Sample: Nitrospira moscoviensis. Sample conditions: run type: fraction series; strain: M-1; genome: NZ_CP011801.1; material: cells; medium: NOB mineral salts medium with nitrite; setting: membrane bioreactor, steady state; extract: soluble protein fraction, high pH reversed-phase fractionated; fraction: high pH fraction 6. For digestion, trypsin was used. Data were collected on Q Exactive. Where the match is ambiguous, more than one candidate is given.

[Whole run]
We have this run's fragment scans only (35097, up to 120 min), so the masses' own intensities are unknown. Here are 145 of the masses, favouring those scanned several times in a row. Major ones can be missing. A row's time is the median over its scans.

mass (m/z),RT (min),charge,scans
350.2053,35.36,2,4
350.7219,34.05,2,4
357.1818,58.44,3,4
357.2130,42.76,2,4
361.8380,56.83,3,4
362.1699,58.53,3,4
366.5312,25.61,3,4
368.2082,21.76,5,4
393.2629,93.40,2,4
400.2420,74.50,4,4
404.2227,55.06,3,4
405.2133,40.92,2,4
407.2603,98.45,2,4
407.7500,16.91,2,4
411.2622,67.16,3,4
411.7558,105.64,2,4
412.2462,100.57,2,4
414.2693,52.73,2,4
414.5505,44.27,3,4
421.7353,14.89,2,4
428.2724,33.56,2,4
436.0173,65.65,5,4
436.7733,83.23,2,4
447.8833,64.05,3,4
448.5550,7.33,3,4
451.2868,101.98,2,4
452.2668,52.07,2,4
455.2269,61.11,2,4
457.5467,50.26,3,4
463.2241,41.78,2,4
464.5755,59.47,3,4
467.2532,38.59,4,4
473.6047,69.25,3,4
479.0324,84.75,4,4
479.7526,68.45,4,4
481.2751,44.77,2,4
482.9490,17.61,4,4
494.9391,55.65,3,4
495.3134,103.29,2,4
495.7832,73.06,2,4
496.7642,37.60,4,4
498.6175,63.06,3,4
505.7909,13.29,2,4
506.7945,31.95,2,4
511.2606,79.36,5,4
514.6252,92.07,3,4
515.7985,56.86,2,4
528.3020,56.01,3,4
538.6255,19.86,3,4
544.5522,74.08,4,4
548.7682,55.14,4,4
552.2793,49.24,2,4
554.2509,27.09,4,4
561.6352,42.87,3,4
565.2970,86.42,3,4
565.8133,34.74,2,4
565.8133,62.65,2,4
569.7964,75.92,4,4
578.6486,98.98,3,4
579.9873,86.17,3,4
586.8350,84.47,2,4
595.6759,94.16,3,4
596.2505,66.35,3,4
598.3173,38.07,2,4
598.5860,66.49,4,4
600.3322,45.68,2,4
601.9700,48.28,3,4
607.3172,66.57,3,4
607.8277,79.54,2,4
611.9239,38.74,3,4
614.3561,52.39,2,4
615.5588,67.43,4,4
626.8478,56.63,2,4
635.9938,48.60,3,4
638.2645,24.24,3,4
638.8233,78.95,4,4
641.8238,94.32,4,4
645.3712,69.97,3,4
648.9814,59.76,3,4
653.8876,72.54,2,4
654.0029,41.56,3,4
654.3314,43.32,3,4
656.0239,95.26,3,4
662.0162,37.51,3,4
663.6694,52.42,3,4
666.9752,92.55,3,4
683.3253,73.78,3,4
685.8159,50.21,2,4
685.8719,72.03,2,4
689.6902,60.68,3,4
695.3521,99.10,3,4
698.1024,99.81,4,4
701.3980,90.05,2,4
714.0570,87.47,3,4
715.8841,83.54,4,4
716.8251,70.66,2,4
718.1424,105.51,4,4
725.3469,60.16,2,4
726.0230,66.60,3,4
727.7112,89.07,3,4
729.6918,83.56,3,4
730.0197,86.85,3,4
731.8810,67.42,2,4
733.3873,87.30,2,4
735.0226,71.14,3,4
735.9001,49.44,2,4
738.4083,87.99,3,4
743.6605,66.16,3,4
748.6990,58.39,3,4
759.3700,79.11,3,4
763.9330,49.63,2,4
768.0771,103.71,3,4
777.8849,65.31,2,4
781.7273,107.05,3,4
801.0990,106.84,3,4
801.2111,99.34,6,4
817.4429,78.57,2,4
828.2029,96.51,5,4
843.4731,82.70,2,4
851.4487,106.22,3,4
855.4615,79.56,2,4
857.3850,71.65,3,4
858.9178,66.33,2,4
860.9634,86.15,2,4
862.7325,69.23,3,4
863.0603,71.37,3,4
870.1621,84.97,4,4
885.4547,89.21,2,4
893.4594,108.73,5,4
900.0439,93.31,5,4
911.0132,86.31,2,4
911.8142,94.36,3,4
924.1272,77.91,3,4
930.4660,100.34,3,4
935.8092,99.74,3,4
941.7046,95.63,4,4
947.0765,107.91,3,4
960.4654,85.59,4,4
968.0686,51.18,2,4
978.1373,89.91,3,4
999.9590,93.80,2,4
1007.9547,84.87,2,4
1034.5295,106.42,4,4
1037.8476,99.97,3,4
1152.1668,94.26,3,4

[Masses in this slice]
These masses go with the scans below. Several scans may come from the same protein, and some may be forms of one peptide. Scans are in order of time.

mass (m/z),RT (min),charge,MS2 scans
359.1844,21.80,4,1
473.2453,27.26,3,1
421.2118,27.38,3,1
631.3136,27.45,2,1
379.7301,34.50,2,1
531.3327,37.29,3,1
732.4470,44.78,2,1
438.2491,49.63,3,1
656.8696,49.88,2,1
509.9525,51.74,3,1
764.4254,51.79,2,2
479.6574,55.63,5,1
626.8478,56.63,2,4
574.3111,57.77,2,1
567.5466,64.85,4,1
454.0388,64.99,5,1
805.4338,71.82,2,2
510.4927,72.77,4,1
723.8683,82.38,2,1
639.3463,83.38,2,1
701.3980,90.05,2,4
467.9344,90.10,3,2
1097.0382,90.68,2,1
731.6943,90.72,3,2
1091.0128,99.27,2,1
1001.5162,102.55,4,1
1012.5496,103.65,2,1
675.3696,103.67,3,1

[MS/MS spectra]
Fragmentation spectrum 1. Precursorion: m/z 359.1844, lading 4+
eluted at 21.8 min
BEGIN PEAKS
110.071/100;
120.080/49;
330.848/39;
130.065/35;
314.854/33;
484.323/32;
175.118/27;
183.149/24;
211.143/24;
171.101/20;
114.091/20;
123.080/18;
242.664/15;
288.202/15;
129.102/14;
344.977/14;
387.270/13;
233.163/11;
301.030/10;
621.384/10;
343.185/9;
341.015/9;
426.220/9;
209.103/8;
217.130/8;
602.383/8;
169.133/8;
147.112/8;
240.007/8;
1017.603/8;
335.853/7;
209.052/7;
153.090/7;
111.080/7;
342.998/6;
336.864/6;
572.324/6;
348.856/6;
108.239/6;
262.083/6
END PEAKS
Match: RWM[+15.9949]ADHHPVLR - almost certain
Ions assigned: 110.071 immonium H, 175.118 y1, 242.664 y4^2+, 288.202 y2, 343.185 b2, 387.270 y3, 426.220 b3-CH4SO, 484.323 y4, 621.384 y5

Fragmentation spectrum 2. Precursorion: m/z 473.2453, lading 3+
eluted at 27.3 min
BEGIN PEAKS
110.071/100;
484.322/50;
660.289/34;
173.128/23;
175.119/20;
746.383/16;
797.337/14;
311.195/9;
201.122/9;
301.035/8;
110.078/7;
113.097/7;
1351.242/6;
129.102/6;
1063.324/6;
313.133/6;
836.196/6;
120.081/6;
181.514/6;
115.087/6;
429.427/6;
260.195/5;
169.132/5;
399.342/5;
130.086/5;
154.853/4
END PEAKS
Match: RWMADHHPVLR - highly likely
Ions assigned: 110.071 immonium H, 175.119 y1, 311.195 y5^2+, 484.322 y4, 660.289 b5, 797.337 b6

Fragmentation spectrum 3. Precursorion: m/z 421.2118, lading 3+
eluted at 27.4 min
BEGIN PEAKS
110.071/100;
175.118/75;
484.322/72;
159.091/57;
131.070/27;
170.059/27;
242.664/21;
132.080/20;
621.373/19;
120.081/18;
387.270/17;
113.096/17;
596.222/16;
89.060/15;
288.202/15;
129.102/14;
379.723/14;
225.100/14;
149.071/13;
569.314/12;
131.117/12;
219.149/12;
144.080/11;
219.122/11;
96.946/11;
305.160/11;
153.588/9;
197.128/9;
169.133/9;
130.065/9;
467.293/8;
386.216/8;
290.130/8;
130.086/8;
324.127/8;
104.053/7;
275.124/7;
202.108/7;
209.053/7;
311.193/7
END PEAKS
Compared with scan 2, this peptide measures about 156.10 Da lighter. Shared peaks include that scan's y1, y4 and y5^2+.
Match: WMADHHPVLR - almost certain
Ions assigned: 104.053 immonium M, 110.071 immonium H, 159.091 immonium W, 169.133 int PV-CO, 175.118 y1, 197.128 int PV, 242.664 y4^2+, 275.124 int HH, 288.202 y2, 290.130 a2, 311.193 y5^2+, 324.127 int ADH, 379.723 y6^2+, 387.270 y3, 467.293 y4-NH3, 484.322 y4, 621.373 y5

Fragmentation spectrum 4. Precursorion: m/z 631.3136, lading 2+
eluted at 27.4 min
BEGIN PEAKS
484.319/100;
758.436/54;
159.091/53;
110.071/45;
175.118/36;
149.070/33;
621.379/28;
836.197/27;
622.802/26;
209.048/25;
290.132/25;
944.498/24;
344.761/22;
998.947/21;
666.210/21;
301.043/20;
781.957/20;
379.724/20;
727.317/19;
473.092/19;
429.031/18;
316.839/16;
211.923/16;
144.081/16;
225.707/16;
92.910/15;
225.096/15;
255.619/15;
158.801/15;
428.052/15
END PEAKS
Same neutral mass as scan 3, at another charge and at about the same time. Recurring here: that scan's y1, y4, y5 and y6^2+.
Match: WMADHHPVLR - almost certain
Ions assigned: 110.071 immonium H, 159.091 immonium W, 175.118 y1, 290.132 a2, 379.724 y6^2+, 484.319 y4, 621.379 y5, 622.802 precursor-NH3^2+, 758.436 y6, 944.498 y8

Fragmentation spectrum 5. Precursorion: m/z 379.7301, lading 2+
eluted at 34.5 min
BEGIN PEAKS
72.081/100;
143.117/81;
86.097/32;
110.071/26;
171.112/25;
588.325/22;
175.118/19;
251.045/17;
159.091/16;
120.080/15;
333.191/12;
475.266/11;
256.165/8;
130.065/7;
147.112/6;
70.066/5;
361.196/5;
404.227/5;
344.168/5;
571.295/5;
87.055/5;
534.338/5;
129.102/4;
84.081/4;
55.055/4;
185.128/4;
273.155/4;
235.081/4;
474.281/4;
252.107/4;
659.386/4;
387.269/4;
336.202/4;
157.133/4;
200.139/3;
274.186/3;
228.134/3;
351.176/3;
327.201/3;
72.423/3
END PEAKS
Match: VAIAAWK - almost certain
Ions assigned: 72.081 immonium V, 84.081 immonium K-NH3, 86.097 immonium L/I, 129.102 y1-H2O, 143.117 a2, 147.112 y1, 157.133 int AI-CO, 159.091 immonium W, 171.112 b2, 185.128 int AI, 256.165 int AIA, 327.201 int AIAA, 333.191 y2, 404.227 y3, 475.266 y4, 659.386 y6

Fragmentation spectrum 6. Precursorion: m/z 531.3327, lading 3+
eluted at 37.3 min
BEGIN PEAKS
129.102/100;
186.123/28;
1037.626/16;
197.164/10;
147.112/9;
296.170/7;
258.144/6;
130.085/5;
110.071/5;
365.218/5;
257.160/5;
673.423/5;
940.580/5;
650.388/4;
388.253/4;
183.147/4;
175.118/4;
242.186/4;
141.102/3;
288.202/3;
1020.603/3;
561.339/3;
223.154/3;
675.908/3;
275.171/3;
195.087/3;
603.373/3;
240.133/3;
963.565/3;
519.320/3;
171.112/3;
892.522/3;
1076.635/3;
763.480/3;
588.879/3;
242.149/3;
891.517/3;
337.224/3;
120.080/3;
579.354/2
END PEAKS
Match: KIGAGKPGPITLALQK - almost certain
Ions assigned: 129.102 y1-H2O, 130.085 y1-NH3, 141.102 b3-H2O^2+, 147.112 y1, 242.149 int IGA, 242.186 b2, 257.160 y2-H2O, 258.144 y2-NH3, 275.171 y2, 365.218 int PGPI, 388.253 y3, 519.320 y10^2+, 673.423 y6, 675.908 y14^2+, 940.580 y9, 1037.626 y10

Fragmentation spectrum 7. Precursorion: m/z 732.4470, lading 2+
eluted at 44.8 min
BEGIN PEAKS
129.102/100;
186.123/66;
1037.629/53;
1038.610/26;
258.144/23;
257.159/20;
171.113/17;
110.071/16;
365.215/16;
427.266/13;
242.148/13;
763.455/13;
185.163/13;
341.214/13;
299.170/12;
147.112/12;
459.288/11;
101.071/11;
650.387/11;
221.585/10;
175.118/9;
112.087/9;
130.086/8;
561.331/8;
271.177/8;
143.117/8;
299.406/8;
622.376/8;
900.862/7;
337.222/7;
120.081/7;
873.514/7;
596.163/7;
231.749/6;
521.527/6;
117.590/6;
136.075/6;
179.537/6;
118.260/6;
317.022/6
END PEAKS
Match: IGAGKPGPITLALQK - highly likely
Ions assigned: 101.071 immonium Q, 129.102 y1-H2O, 130.086 y1-NH3, 143.117 a2, 147.112 y1, 171.113 b2, 242.148 b3, 257.159 y2-H2O, 258.144 y2-NH3, 271.177 a4, 299.170 b4, 365.215 int PGPI, 427.266 b5, 459.288 y4, 650.387 b14-H2O^2+, 1037.629 y10

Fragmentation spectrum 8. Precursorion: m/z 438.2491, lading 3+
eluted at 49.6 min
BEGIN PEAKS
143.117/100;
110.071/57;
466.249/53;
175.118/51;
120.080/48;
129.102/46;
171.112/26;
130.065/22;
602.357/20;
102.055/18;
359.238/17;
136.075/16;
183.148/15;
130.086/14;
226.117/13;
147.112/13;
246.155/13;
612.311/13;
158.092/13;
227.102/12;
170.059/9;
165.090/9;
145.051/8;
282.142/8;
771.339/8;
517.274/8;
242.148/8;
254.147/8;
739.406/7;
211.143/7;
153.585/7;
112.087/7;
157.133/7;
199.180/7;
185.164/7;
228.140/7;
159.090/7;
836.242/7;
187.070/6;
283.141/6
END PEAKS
Match: KAWPEVGSVLAR - highly likely
Ions assigned: 102.055 immonium E, 112.087 immonium R-NH3, 158.092 y1-NH3, 159.090 immonium W, 175.118 y1, 246.155 y2, 359.238 y3, 602.357 y6, 612.311 b5

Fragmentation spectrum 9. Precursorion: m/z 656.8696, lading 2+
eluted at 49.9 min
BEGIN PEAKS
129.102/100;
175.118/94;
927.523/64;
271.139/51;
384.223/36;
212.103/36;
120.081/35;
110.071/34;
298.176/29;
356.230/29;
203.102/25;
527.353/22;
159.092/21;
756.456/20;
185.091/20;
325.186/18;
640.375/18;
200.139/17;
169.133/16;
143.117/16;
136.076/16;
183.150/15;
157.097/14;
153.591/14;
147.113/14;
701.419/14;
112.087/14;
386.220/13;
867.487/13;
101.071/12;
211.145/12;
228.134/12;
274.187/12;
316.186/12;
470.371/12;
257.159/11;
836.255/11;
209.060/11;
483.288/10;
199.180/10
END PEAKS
Match: KAWPEVGSVLAR - highly likely
Ions assigned: 112.087 immonium R-NH3, 159.092 immonium W, 175.118 y1, 200.139 b2, 386.220 b3, 927.523 y9

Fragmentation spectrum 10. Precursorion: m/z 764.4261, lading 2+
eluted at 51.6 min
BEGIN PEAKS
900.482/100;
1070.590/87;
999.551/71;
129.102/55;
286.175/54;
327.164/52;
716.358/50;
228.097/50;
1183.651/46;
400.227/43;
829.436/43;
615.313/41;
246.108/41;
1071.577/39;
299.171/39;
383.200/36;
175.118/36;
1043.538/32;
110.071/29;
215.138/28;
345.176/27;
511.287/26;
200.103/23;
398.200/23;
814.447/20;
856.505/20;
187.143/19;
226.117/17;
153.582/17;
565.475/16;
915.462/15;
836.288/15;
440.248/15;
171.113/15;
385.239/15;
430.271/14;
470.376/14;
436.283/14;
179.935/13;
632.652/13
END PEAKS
Match: SGTVIAVALTSQPQR - almost certain
Ions assigned: 171.113 int AV, 175.118 y1, 187.143 int LT-CO, 215.138 int LT, 226.117 int QP, 228.097 b3-H2O, 246.108 b3, 286.175 int ALT, 327.164 b4-H2O, 345.176 b4, 383.200 y3-NH3, 385.239 int TVIA, 400.227 y3, 440.248 b5-H2O, 511.287 b6-H2O, 615.313 y5, 716.358 y6, 829.436 y7, 900.482 y8, 999.551 y9, 1070.590 y10, 1183.651 y11

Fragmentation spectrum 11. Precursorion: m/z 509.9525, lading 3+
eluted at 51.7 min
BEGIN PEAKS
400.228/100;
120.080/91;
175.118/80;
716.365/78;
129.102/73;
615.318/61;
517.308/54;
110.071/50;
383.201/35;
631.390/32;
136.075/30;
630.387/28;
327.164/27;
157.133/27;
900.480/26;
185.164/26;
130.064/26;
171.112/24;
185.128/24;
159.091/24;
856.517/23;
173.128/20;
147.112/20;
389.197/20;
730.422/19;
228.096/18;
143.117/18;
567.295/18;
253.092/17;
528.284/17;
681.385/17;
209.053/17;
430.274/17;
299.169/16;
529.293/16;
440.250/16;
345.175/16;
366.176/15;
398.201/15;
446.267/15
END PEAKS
The same neutral mass as scan 10, at another charge and at about the same time. The peaks in common include that scan's b4, y1, y3, y5, y6 and y8.
Match: SGTVIAVALTSQPQR - almost certain
Ions assigned: 143.117 int AV-CO, 157.133 int IA-CO, 171.112 int AV, 175.118 y1, 185.128 int IA, 228.096 b3-H2O, 327.164 b4-H2O, 345.175 b4, 383.201 y3-NH3, 400.228 y3, 440.250 b5-H2O, 528.284 y4, 529.293 b6, 615.318 y5, 681.385 b8-H2O, 716.365 y6, 900.480 y8

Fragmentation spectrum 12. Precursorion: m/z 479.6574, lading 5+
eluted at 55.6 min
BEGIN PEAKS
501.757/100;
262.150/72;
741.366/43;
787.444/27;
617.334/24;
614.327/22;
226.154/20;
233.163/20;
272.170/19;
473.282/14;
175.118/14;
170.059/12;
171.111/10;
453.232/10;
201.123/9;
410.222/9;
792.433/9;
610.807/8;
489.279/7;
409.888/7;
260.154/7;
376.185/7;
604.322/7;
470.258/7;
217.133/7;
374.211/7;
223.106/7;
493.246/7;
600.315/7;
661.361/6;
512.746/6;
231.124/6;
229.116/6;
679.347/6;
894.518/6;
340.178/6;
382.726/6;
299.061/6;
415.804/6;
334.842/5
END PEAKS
Match: KHGIQDLFIDPKPFAGRPDSR - highly likely
Ions assigned: 171.111 int GI, 175.118 y1, 201.123 int DL-CO, 226.154 int PK, 229.116 int DL, 262.150 y2, 334.842 y9^3+, 340.178 b6^2+, 376.185 int DLF, 409.888 y11^3+, 410.222 y11^3+ 13C, 453.232 y8^2+, 470.258 b8^2+, 493.246 y9-NH3^2+, 501.757 y9^2+, 614.327 y11^2+, 679.347 b6, 741.366 y7-NH3, 792.433 b7

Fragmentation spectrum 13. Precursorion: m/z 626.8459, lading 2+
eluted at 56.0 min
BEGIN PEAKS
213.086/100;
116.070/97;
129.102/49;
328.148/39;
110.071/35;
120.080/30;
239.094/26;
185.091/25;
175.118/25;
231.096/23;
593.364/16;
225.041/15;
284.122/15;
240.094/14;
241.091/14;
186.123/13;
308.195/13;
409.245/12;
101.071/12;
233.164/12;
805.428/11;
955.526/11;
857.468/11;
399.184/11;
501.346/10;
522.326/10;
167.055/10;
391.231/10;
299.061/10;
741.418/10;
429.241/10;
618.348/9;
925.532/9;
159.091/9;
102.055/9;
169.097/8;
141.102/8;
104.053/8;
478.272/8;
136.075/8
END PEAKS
Match: FGKPPLTIAPDP - highly likely
Ions assigned: 116.070 y1, 120.080 immonium F, 141.102 int AP-CO, 169.097 int AP, 186.123 int GK, 213.086 y2-H2O, 231.096 y2, 284.122 int APD, 308.195 int PPL, 328.148 y3, 399.184 y4, 409.245 int PPLT, 522.326 int PPLTI, 593.364 int PPLTIA, 741.418 b7, 925.532 b9

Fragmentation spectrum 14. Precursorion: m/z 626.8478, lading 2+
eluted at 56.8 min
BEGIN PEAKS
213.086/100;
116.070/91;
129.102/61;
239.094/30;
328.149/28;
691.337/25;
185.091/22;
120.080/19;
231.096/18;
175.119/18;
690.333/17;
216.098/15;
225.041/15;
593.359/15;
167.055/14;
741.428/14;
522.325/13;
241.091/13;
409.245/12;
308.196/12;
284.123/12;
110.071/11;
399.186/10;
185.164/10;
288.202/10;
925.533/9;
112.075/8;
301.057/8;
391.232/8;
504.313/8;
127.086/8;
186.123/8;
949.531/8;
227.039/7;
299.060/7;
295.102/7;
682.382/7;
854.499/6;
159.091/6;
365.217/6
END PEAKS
Same precursor as scan 13. Shared peaks include scan 13's b7, b9, y1, y2, y3 and y4.
Match: FGKPPLTIAPDP - highly likely
Ions assigned: 116.070 y1, 120.080 immonium F, 186.123 int GK, 213.086 y2-H2O, 231.096 y2, 284.123 int APD, 308.196 int PPL, 328.149 y3, 399.186 y4, 409.245 int PPLT, 522.325 int PPLTI, 593.359 int PPLTIA, 741.428 b7, 854.499 b8, 925.533 b9

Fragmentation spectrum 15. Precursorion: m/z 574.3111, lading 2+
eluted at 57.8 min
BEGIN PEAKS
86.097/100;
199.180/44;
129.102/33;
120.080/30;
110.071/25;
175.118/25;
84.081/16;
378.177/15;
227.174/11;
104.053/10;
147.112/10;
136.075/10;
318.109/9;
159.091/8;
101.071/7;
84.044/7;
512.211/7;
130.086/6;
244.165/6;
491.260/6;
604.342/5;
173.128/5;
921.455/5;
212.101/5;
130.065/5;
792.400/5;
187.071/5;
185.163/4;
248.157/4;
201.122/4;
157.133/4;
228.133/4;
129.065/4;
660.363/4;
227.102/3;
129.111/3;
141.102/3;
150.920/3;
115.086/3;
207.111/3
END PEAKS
Match: LIEGMLIC[+57.0215]AK - almost certain
Ions assigned: 84.044 immonium E-H2O, 84.081 immonium K-NH3, 86.097 immonium L/I, 104.053 immonium M, 129.102 y1-H2O, 130.086 y1-NH3, 147.112 y1, 187.071 int EG, 199.180 a2, 201.122 y2-NH3, 227.174 b2, 318.109 int EGM, 378.177 y3, 491.260 y4, 604.342 y5, 792.400 y7, 921.455 y8

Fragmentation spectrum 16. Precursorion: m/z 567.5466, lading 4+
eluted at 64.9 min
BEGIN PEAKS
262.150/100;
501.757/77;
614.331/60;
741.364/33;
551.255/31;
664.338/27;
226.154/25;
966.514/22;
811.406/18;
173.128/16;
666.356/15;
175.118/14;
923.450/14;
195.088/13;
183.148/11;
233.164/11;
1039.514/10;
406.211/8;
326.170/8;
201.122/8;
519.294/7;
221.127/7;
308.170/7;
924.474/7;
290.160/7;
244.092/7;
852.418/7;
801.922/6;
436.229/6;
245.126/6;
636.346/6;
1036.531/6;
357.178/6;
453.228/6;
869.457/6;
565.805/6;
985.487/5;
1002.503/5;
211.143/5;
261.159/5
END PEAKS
Match: HGIQDLFIDPKPFAGRPDSR isolated at M+1 - almost certain
Ions assigned: 175.118 y1, 195.088 b2, 226.154 int PK, 233.164 int LF-CO, 244.092 int QD, 245.126 y2-NH3, 261.159 int LF, 262.150 y2, 290.160 b3-H2O, 308.170 b3, 326.170 int IDP, 357.178 int IQD, 406.211 b7^2+, 436.229 b4, 453.228 y8^2+, 501.757 y9^2+, 551.255 b5, 565.805 y10^2+, 614.331 y11^2+, 636.346 a6, 664.338 b6, 741.364 y7-NH3, 801.922 y14^2+, 811.406 b7, 985.487 y9-NH3, 1002.503 y9, 1039.514 b9

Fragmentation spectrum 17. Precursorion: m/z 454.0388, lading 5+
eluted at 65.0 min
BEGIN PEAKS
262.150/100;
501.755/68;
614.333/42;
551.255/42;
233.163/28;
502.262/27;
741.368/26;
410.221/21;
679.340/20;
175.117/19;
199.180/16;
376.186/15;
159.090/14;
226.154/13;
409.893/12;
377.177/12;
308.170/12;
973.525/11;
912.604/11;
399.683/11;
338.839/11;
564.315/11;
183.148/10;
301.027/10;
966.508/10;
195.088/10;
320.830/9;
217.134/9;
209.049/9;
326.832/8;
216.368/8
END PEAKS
Against scan 12, the neutral mass is about 128.09 Da lighter. The peaks in common include that scan's y1, y2, y9^2+, y11^2+ and y11^3+. Shifted by that mass: scan 12's b6 to 551.255 (b5 here).
Match: HGIQDLFIDPKPFAGRPDSR - highly likely
Ions assigned: 175.117 y1, 195.088 b2, 226.154 int PK, 262.150 y2, 308.170 b3, 376.186 int DLF, 377.177 y3, 409.893 y11^3+, 501.755 y9^2+, 551.255 b5, 614.333 y11^2+, 741.368 y7-NH3

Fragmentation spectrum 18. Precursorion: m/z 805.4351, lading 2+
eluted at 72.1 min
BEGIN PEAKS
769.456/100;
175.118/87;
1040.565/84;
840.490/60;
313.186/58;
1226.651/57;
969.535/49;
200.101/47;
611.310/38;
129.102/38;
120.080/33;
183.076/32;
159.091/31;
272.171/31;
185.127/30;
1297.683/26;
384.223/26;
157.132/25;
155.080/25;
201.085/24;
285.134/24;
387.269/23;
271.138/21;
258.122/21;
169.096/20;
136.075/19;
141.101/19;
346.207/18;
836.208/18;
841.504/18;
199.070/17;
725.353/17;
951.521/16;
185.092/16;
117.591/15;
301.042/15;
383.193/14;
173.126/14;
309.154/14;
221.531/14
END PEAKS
Match: LAQAWAEAPGVELVR - almost certain
Ions assigned: 141.101 int AP-CO, 155.080 int PG, 157.132 a2, 159.091 immonium W, 169.096 int AP, 175.118 y1, 183.076 int AE-H2O, 185.127 b2, 200.101 int AQ, 201.085 int AE, 258.122 int AW, 271.138 int AQA, 313.186 b3, 383.193 int PGVE, 384.223 b4, 387.269 y3, 769.456 y7, 840.490 y8, 951.521 y9-H2O, 969.535 y9, 1040.565 y10, 1226.651 y11, 1297.683 y12

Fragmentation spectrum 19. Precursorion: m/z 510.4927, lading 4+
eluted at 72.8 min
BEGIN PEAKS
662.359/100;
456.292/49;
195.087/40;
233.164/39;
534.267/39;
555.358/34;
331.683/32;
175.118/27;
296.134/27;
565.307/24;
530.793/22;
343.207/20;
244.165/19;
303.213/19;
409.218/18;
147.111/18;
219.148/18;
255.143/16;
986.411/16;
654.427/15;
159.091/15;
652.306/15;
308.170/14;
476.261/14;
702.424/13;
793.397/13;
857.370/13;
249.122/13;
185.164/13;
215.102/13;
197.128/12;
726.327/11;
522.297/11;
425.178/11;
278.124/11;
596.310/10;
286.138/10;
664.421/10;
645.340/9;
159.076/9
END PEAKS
Match: LFESAHIGMMEMPFDRK - highly likely
Ions assigned: 147.111 y1, 233.164 a2, 278.124 int SAH-H2O, 296.134 int SAH, 303.213 y2, 308.170 int HIG, 331.683 y5^2+, 409.218 int SAHI, 425.178 int ESAH, 565.307 y4, 662.359 y5, 793.397 y6

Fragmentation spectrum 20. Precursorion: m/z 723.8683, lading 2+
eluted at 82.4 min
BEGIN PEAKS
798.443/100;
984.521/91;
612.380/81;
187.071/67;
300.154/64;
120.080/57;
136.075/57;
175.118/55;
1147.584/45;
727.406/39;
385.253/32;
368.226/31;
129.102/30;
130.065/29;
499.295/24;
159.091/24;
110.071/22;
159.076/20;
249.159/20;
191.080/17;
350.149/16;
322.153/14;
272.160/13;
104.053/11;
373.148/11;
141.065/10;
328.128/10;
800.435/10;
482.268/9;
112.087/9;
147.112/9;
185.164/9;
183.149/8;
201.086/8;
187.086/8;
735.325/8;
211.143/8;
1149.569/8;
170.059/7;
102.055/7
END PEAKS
Match: GEIYWADLNPIR - almost certain
Ions assigned: 102.055 immonium E, 112.087 immonium R-NH3, 136.075 immonium Y, 159.076 a2, 159.091 immonium W, 175.118 y1, 183.149 int PI-CO, 187.071 b2, 211.143 int PI, 272.160 a3, 300.154 b3, 322.153 int YW-CO, 350.149 int YW, 368.226 y3-NH3, 373.148 int WAD, 385.253 y3, 482.268 y4-NH3, 499.295 y4, 612.380 y5, 727.406 y6, 798.443 y7, 984.521 y8, 1147.584 y9

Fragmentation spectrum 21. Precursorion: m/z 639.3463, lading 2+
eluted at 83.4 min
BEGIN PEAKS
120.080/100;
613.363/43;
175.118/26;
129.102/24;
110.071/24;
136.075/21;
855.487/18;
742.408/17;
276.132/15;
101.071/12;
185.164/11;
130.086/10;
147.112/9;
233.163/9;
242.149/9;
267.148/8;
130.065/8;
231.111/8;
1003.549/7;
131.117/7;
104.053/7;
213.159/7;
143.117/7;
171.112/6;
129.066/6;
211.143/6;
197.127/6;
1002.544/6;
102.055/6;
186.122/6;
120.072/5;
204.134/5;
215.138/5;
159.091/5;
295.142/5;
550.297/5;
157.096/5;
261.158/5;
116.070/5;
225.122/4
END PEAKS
Match: GAFFLEPLVER - almost certain
Ions assigned: 101.071 a2, 102.055 immonium E, 120.080 immonium F, 129.066 b2, 175.118 y1, 185.164 int LV-CO, 211.143 int PL, 213.159 int LV, 233.163 int FL-CO, 261.158 int FL, 267.148 int FF-CO, 276.132 b3, 295.142 int FF, 613.363 y5, 742.408 y6, 855.487 y7, 1002.544 y8, 1003.549 y8 13C

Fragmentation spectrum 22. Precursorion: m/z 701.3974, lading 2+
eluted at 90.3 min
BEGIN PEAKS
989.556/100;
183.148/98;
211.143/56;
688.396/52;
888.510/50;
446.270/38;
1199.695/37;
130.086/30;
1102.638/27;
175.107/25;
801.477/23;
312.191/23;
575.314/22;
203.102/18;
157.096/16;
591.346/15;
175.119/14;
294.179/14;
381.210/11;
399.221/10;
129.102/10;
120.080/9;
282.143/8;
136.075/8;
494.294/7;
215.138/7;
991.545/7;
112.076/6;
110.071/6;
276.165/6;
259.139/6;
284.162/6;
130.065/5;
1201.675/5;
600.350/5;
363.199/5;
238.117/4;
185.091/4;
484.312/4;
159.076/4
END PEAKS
Match: TTPLTSILEGITR - almost certain
Ions assigned: 175.107 a2, 175.119 y1, 183.148 int PL-CO, 185.091 b2-H2O, 203.102 b2, 211.143 int PL, 215.138 int LT, 259.139 y2-NH3, 276.165 y2, 282.143 b3-H2O, 294.179 int TPL-H2O, 312.191 int TPL, 399.221 int PLTS, 446.270 y4, 575.314 y5, 591.346 y11-H2O^2+, 600.350 y11^2+, 688.396 y6, 801.477 y7, 888.510 y8, 989.556 y9, 1102.638 y10, 1199.695 y11

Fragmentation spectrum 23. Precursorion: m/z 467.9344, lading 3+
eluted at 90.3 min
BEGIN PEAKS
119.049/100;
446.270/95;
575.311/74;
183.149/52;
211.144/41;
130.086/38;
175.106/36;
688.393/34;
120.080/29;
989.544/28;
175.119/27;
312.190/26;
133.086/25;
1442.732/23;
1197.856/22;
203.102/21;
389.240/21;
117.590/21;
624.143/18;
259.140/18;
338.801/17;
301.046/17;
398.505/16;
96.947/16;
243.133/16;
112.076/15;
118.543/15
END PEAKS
The same neutral mass as scan 22, in a different charge state and at about the same time. Recurring here: scan 22's b2, y1, y4, y5, y6 and y9.
Match: TTPLTSILEGITR - almost certain
Ions assigned: 175.106 a2, 175.119 y1, 203.102 b2, 259.140 y2-NH3, 312.190 int TPL, 446.270 y4, 575.311 y5, 688.393 y6, 989.544 y9

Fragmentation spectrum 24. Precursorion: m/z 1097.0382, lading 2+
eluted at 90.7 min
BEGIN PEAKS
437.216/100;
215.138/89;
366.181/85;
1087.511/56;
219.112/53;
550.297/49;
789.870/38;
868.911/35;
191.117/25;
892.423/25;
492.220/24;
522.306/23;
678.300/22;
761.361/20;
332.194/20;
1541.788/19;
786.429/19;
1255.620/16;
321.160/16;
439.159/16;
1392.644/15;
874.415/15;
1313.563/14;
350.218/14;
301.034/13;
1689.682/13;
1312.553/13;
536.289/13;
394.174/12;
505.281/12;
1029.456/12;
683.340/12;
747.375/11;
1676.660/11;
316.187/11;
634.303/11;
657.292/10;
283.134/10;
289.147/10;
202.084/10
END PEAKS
Match: AFFAIVHGEDPAHEGWLTPV - almost certain
Ions assigned: 191.117 a2, 215.138 y2, 219.112 b2, 316.187 y3, 332.194 int FAI, 350.218 int IVH, 366.181 b3, 437.216 b4, 439.159 int HGED, 492.220 int PAHEG, 522.306 a5, 550.297 b5, 678.300 int PAHEGW, 761.361 b14^2+, 786.429 b7, 789.870 b15^2+, 1087.511 b10, 1255.620 b12, 1392.644 b13

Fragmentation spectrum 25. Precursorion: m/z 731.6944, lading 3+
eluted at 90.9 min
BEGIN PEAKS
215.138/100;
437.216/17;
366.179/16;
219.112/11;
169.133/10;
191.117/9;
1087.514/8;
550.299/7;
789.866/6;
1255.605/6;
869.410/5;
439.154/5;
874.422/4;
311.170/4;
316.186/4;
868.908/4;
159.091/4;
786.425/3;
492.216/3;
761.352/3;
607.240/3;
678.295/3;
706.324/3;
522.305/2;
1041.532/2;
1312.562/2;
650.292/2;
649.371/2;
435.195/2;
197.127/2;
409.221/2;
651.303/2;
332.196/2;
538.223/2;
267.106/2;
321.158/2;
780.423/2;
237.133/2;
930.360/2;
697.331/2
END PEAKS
Same neutral mass as scan 24, in a different charge state and at about the same time. The peaks in common include that scan's b5, b7, b10, b12, b14^2+, b15^2+, y2 and y3.
Match: AFFAIVHGEDPAHEGWLTPV - almost certain
Ions assigned: 159.091 immonium W, 191.117 a2, 197.127 y2-H2O, 215.138 y2, 219.112 b2, 237.133 int VH, 267.106 int HE, 316.186 y3, 332.196 int FAI, 366.179 b3, 409.221 a4, 435.195 int PAHE, 437.216 b4, 439.154 int HGED, 492.216 int PAHEG, 522.305 a5, 550.299 b5, 649.371 b6, 678.295 int PAHEGW, 761.352 b14^2+, 786.425 b7, 789.866 b15^2+, 1087.514 b10, 1255.605 b12

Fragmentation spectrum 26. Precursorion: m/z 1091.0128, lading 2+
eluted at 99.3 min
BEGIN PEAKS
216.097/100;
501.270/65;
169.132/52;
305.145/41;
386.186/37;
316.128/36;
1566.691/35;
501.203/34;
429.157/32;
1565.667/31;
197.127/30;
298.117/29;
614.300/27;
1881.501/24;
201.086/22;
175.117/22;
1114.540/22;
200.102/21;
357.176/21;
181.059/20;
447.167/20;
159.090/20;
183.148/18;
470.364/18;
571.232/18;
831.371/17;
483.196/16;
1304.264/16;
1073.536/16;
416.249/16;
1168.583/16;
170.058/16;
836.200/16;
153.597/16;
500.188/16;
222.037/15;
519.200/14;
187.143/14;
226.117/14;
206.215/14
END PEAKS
Match: EWMAAFLTDPC[+57.0215]KDIPVSQA isolated at M+2 - highly likely
Ions assigned: 159.090 immonium W, 200.102 y2-H2O, 201.086 y2-NH3, 298.117 b2-H2O, 305.145 y3, 316.128 b2, 386.186 int PC[+57.0215]K, 429.157 b3-H2O, 447.167 b3, 500.188 b4-H2O, 501.270 y5, 571.232 b5-H2O, 831.371 b7-H2O, 1114.540 y10, 1565.667 b13

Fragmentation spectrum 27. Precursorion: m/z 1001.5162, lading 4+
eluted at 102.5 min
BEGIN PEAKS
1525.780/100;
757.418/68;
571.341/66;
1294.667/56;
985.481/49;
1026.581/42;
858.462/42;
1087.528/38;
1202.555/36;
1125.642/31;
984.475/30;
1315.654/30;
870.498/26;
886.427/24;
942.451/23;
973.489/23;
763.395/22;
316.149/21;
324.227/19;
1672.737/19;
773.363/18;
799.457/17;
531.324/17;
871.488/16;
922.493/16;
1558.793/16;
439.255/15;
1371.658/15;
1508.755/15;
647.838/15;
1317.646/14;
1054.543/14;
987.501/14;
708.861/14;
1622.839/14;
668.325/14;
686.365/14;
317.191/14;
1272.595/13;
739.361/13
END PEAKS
Match: LAGC[+57.0215]TVHFVTEGVDEGPIILQAAVPILDNDTPETLAAR - highly likely
Ions assigned: 317.191 y3, 324.227 int PII, 439.255 int PILD, 531.324 y5, 668.325 int PILDND, 739.361 b7, 757.418 y7, 763.395 y14^2+, 858.462 y8, 886.427 b8, 973.489 y9, 985.481 b9, 1087.528 y10, 1202.555 y11, 1272.595 b12, 1315.654 y12, 1371.658 b13, 1508.755 y14-NH3, 1525.780 y14, 1672.737 b16

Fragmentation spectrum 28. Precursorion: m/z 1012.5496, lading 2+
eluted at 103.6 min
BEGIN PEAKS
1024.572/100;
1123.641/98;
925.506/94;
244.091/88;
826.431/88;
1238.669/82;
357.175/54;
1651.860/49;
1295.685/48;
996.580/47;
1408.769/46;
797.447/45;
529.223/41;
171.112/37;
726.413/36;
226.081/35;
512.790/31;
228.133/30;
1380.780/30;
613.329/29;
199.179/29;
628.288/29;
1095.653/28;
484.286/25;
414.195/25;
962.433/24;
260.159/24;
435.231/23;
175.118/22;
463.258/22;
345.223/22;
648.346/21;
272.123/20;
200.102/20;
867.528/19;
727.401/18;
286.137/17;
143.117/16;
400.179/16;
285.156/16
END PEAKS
Match: VRVEELAQVVDGLNEIIGA - almost certain
Ions assigned: 143.117 int GL-CO, 171.112 int GL, 200.102 int AQ, 226.081 int NE-H2O, 228.133 int QV, 244.091 int NE, 260.159 y3, 272.123 int VDG, 285.156 int GLN, 286.137 int DGL, 357.175 int LNE, 400.179 int DGLN, 414.195 int GLNE, 484.286 b4, 512.790 b9^2+, 613.329 b5, 648.346 b12^2+, 726.413 b6, 797.447 b7, 826.431 b15^2+, 925.506 b8, 996.580 a9, 1024.572 b9, 1095.653 a10, 1123.641 b10, 1238.669 b11, 1295.685 b12, 1380.780 a13, 1408.769 b13, 1651.860 b15

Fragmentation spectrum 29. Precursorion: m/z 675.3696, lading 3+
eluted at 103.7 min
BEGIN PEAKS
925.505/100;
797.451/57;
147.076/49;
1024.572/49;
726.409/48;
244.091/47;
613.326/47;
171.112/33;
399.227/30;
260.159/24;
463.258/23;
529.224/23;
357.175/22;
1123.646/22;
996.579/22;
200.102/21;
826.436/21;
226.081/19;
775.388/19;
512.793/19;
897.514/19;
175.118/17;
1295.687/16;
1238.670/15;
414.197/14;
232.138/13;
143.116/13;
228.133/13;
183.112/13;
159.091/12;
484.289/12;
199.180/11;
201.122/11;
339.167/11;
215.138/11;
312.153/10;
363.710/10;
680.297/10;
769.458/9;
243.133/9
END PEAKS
The same neutral mass as scan 28, in a different charge state and at about the same time. Shared peaks include that scan's b8, b9, b9^2+, b10, b11, b12, b15^2+ and y3.
Match: VRVEELAQVVDGLNEIIGA - almost certain
Ions assigned: 143.116 int GL-CO, 147.076 y2, 171.112 int GL, 200.102 int AQ, 215.138 int EL-CO, 226.081 int NE-H2O, 228.133 int QV, 243.133 int EL, 244.091 int NE, 260.159 y3, 339.167 int LNE-H2O, 357.175 int LNE, 363.710 b6^2+, 399.227 b7^2+, 414.197 int GLNE, 463.258 b8^2+, 484.289 b4, 512.793 b9^2+, 613.326 b5, 726.409 b6, 769.458 a7, 797.451 b7, 826.436 b15^2+, 897.514 a8, 925.505 b8, 996.579 a9, 1024.572 b9, 1123.646 b10, 1238.670 b11, 1295.687 b12

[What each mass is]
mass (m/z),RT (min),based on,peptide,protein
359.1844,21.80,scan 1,RWM[+15.9949]ADHHPVLR,Transmembrane protein (PGPGW) (A0A0K2GJ34)
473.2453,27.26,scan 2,RWMADHHPVLR,Transmembrane protein (PGPGW) (A0A0K2GJ34)
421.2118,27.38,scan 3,WMADHHPVLR,Transmembrane protein (PGPGW) (A0A0K2GJ34)
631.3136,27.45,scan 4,WMADHHPVLR,Transmembrane protein (PGPGW) (A0A0K2GJ34)
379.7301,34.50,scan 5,VAIAAWK,ilvE
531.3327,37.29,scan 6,KIGAGKPGPITLALQK,ilvE
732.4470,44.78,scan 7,IGAGKPGPITLALQK,ilvE
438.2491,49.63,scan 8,KAWPEVGSVLAR,purN
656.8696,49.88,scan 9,KAWPEVGSVLAR,purN
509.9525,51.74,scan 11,SGTVIAVALTSQPQR,mRNA interferase (A0A0K2G8G0)
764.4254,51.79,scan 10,SGTVIAVALTSQPQR,mRNA interferase (A0A0K2G8G0)
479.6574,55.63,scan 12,KHGIQDLFIDPKPFAGRPDSR,purN
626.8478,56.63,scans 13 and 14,FGKPPLTIAPDP,Transmembrane protein (PGPGW) (A0A0K2GJ34)
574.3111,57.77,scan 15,LIEGMLIC[+57.0215]AK,fdsB
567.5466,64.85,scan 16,HGIQDLFIDPKPFAGRPDSR isolated at M+1,purN
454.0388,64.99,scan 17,HGIQDLFIDPKPFAGRPDSR,purN
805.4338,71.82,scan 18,LAQAWAEAPGVELVR,fdsB
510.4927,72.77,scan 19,LFESAHIGMMEMPFDRK,ilvE
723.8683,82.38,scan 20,GEIYWADLNPIR,mRNA interferase (A0A0K2G8G0)
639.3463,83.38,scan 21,GAFFLEPLVER,fdsB
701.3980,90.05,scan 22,TTPLTSILEGITR,ilvE
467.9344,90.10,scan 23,TTPLTSILEGITR,ilvE
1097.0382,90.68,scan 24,AFFAIVHGEDPAHEGWLTPV,ilvE
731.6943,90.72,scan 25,AFFAIVHGEDPAHEGWLTPV,ilvE
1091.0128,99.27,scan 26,EWMAAFLTDPC[+57.0215]KDIPVSQA isolated at M+2,purN
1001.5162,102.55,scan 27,LAGC[+57.0215]TVHFVTEGVDEGPIILQAAVPILDNDTPETLAAR,purN
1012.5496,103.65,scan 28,VRVEELAQVVDGLNEIIGA,mRNA interferase (A0A0K2G8G0)
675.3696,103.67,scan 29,VRVEELAQVVDGLNEIIGA,mRNA interferase (A0A0K2G8G0)

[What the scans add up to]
- Scans 1, 2, 3, 4, 13 and 14: 3 peptides of Transmembrane protein (PGPGW) (NITMOv2_4510, A0A0K2GJ34). These scans cover residues 54-64 and 132-143 of its 143 residues.
- Scans 5, 6, 7, 19, 22, 23, 24 and 25: 6 peptides of Branched-chain-amino-acid aminotransferase (ilvE, A0A0K2GA12). These scans cover residues 60-76, 118-124, 208-220 and 269-304 of its 304 residues.
- Scans 8, 9, 12, 16, 17, 26 and 27: 5 peptides of Phosphoribosylglycinamide formyltransferase (purN, A0A0K2G999). These scans cover residues 56-76, 143-180, 345-356 and 441-459 of its 459 residues.
- Scans 10, 11, 20, 28 and 29: 3 peptides of mRNA interferase (NITMOv2_0790, A0A0K2G8G0). These scans cover residues 7-18, 40-54 and 94-112 of its 112 residues.
- Scans 15, 18 and 21: 3 peptides of Formate dehydrogenase, beta subunit (fdsB, A0A0K2GGX0). These scans cover residues 48-62, 67-77 and 215-224 of its 528 residues.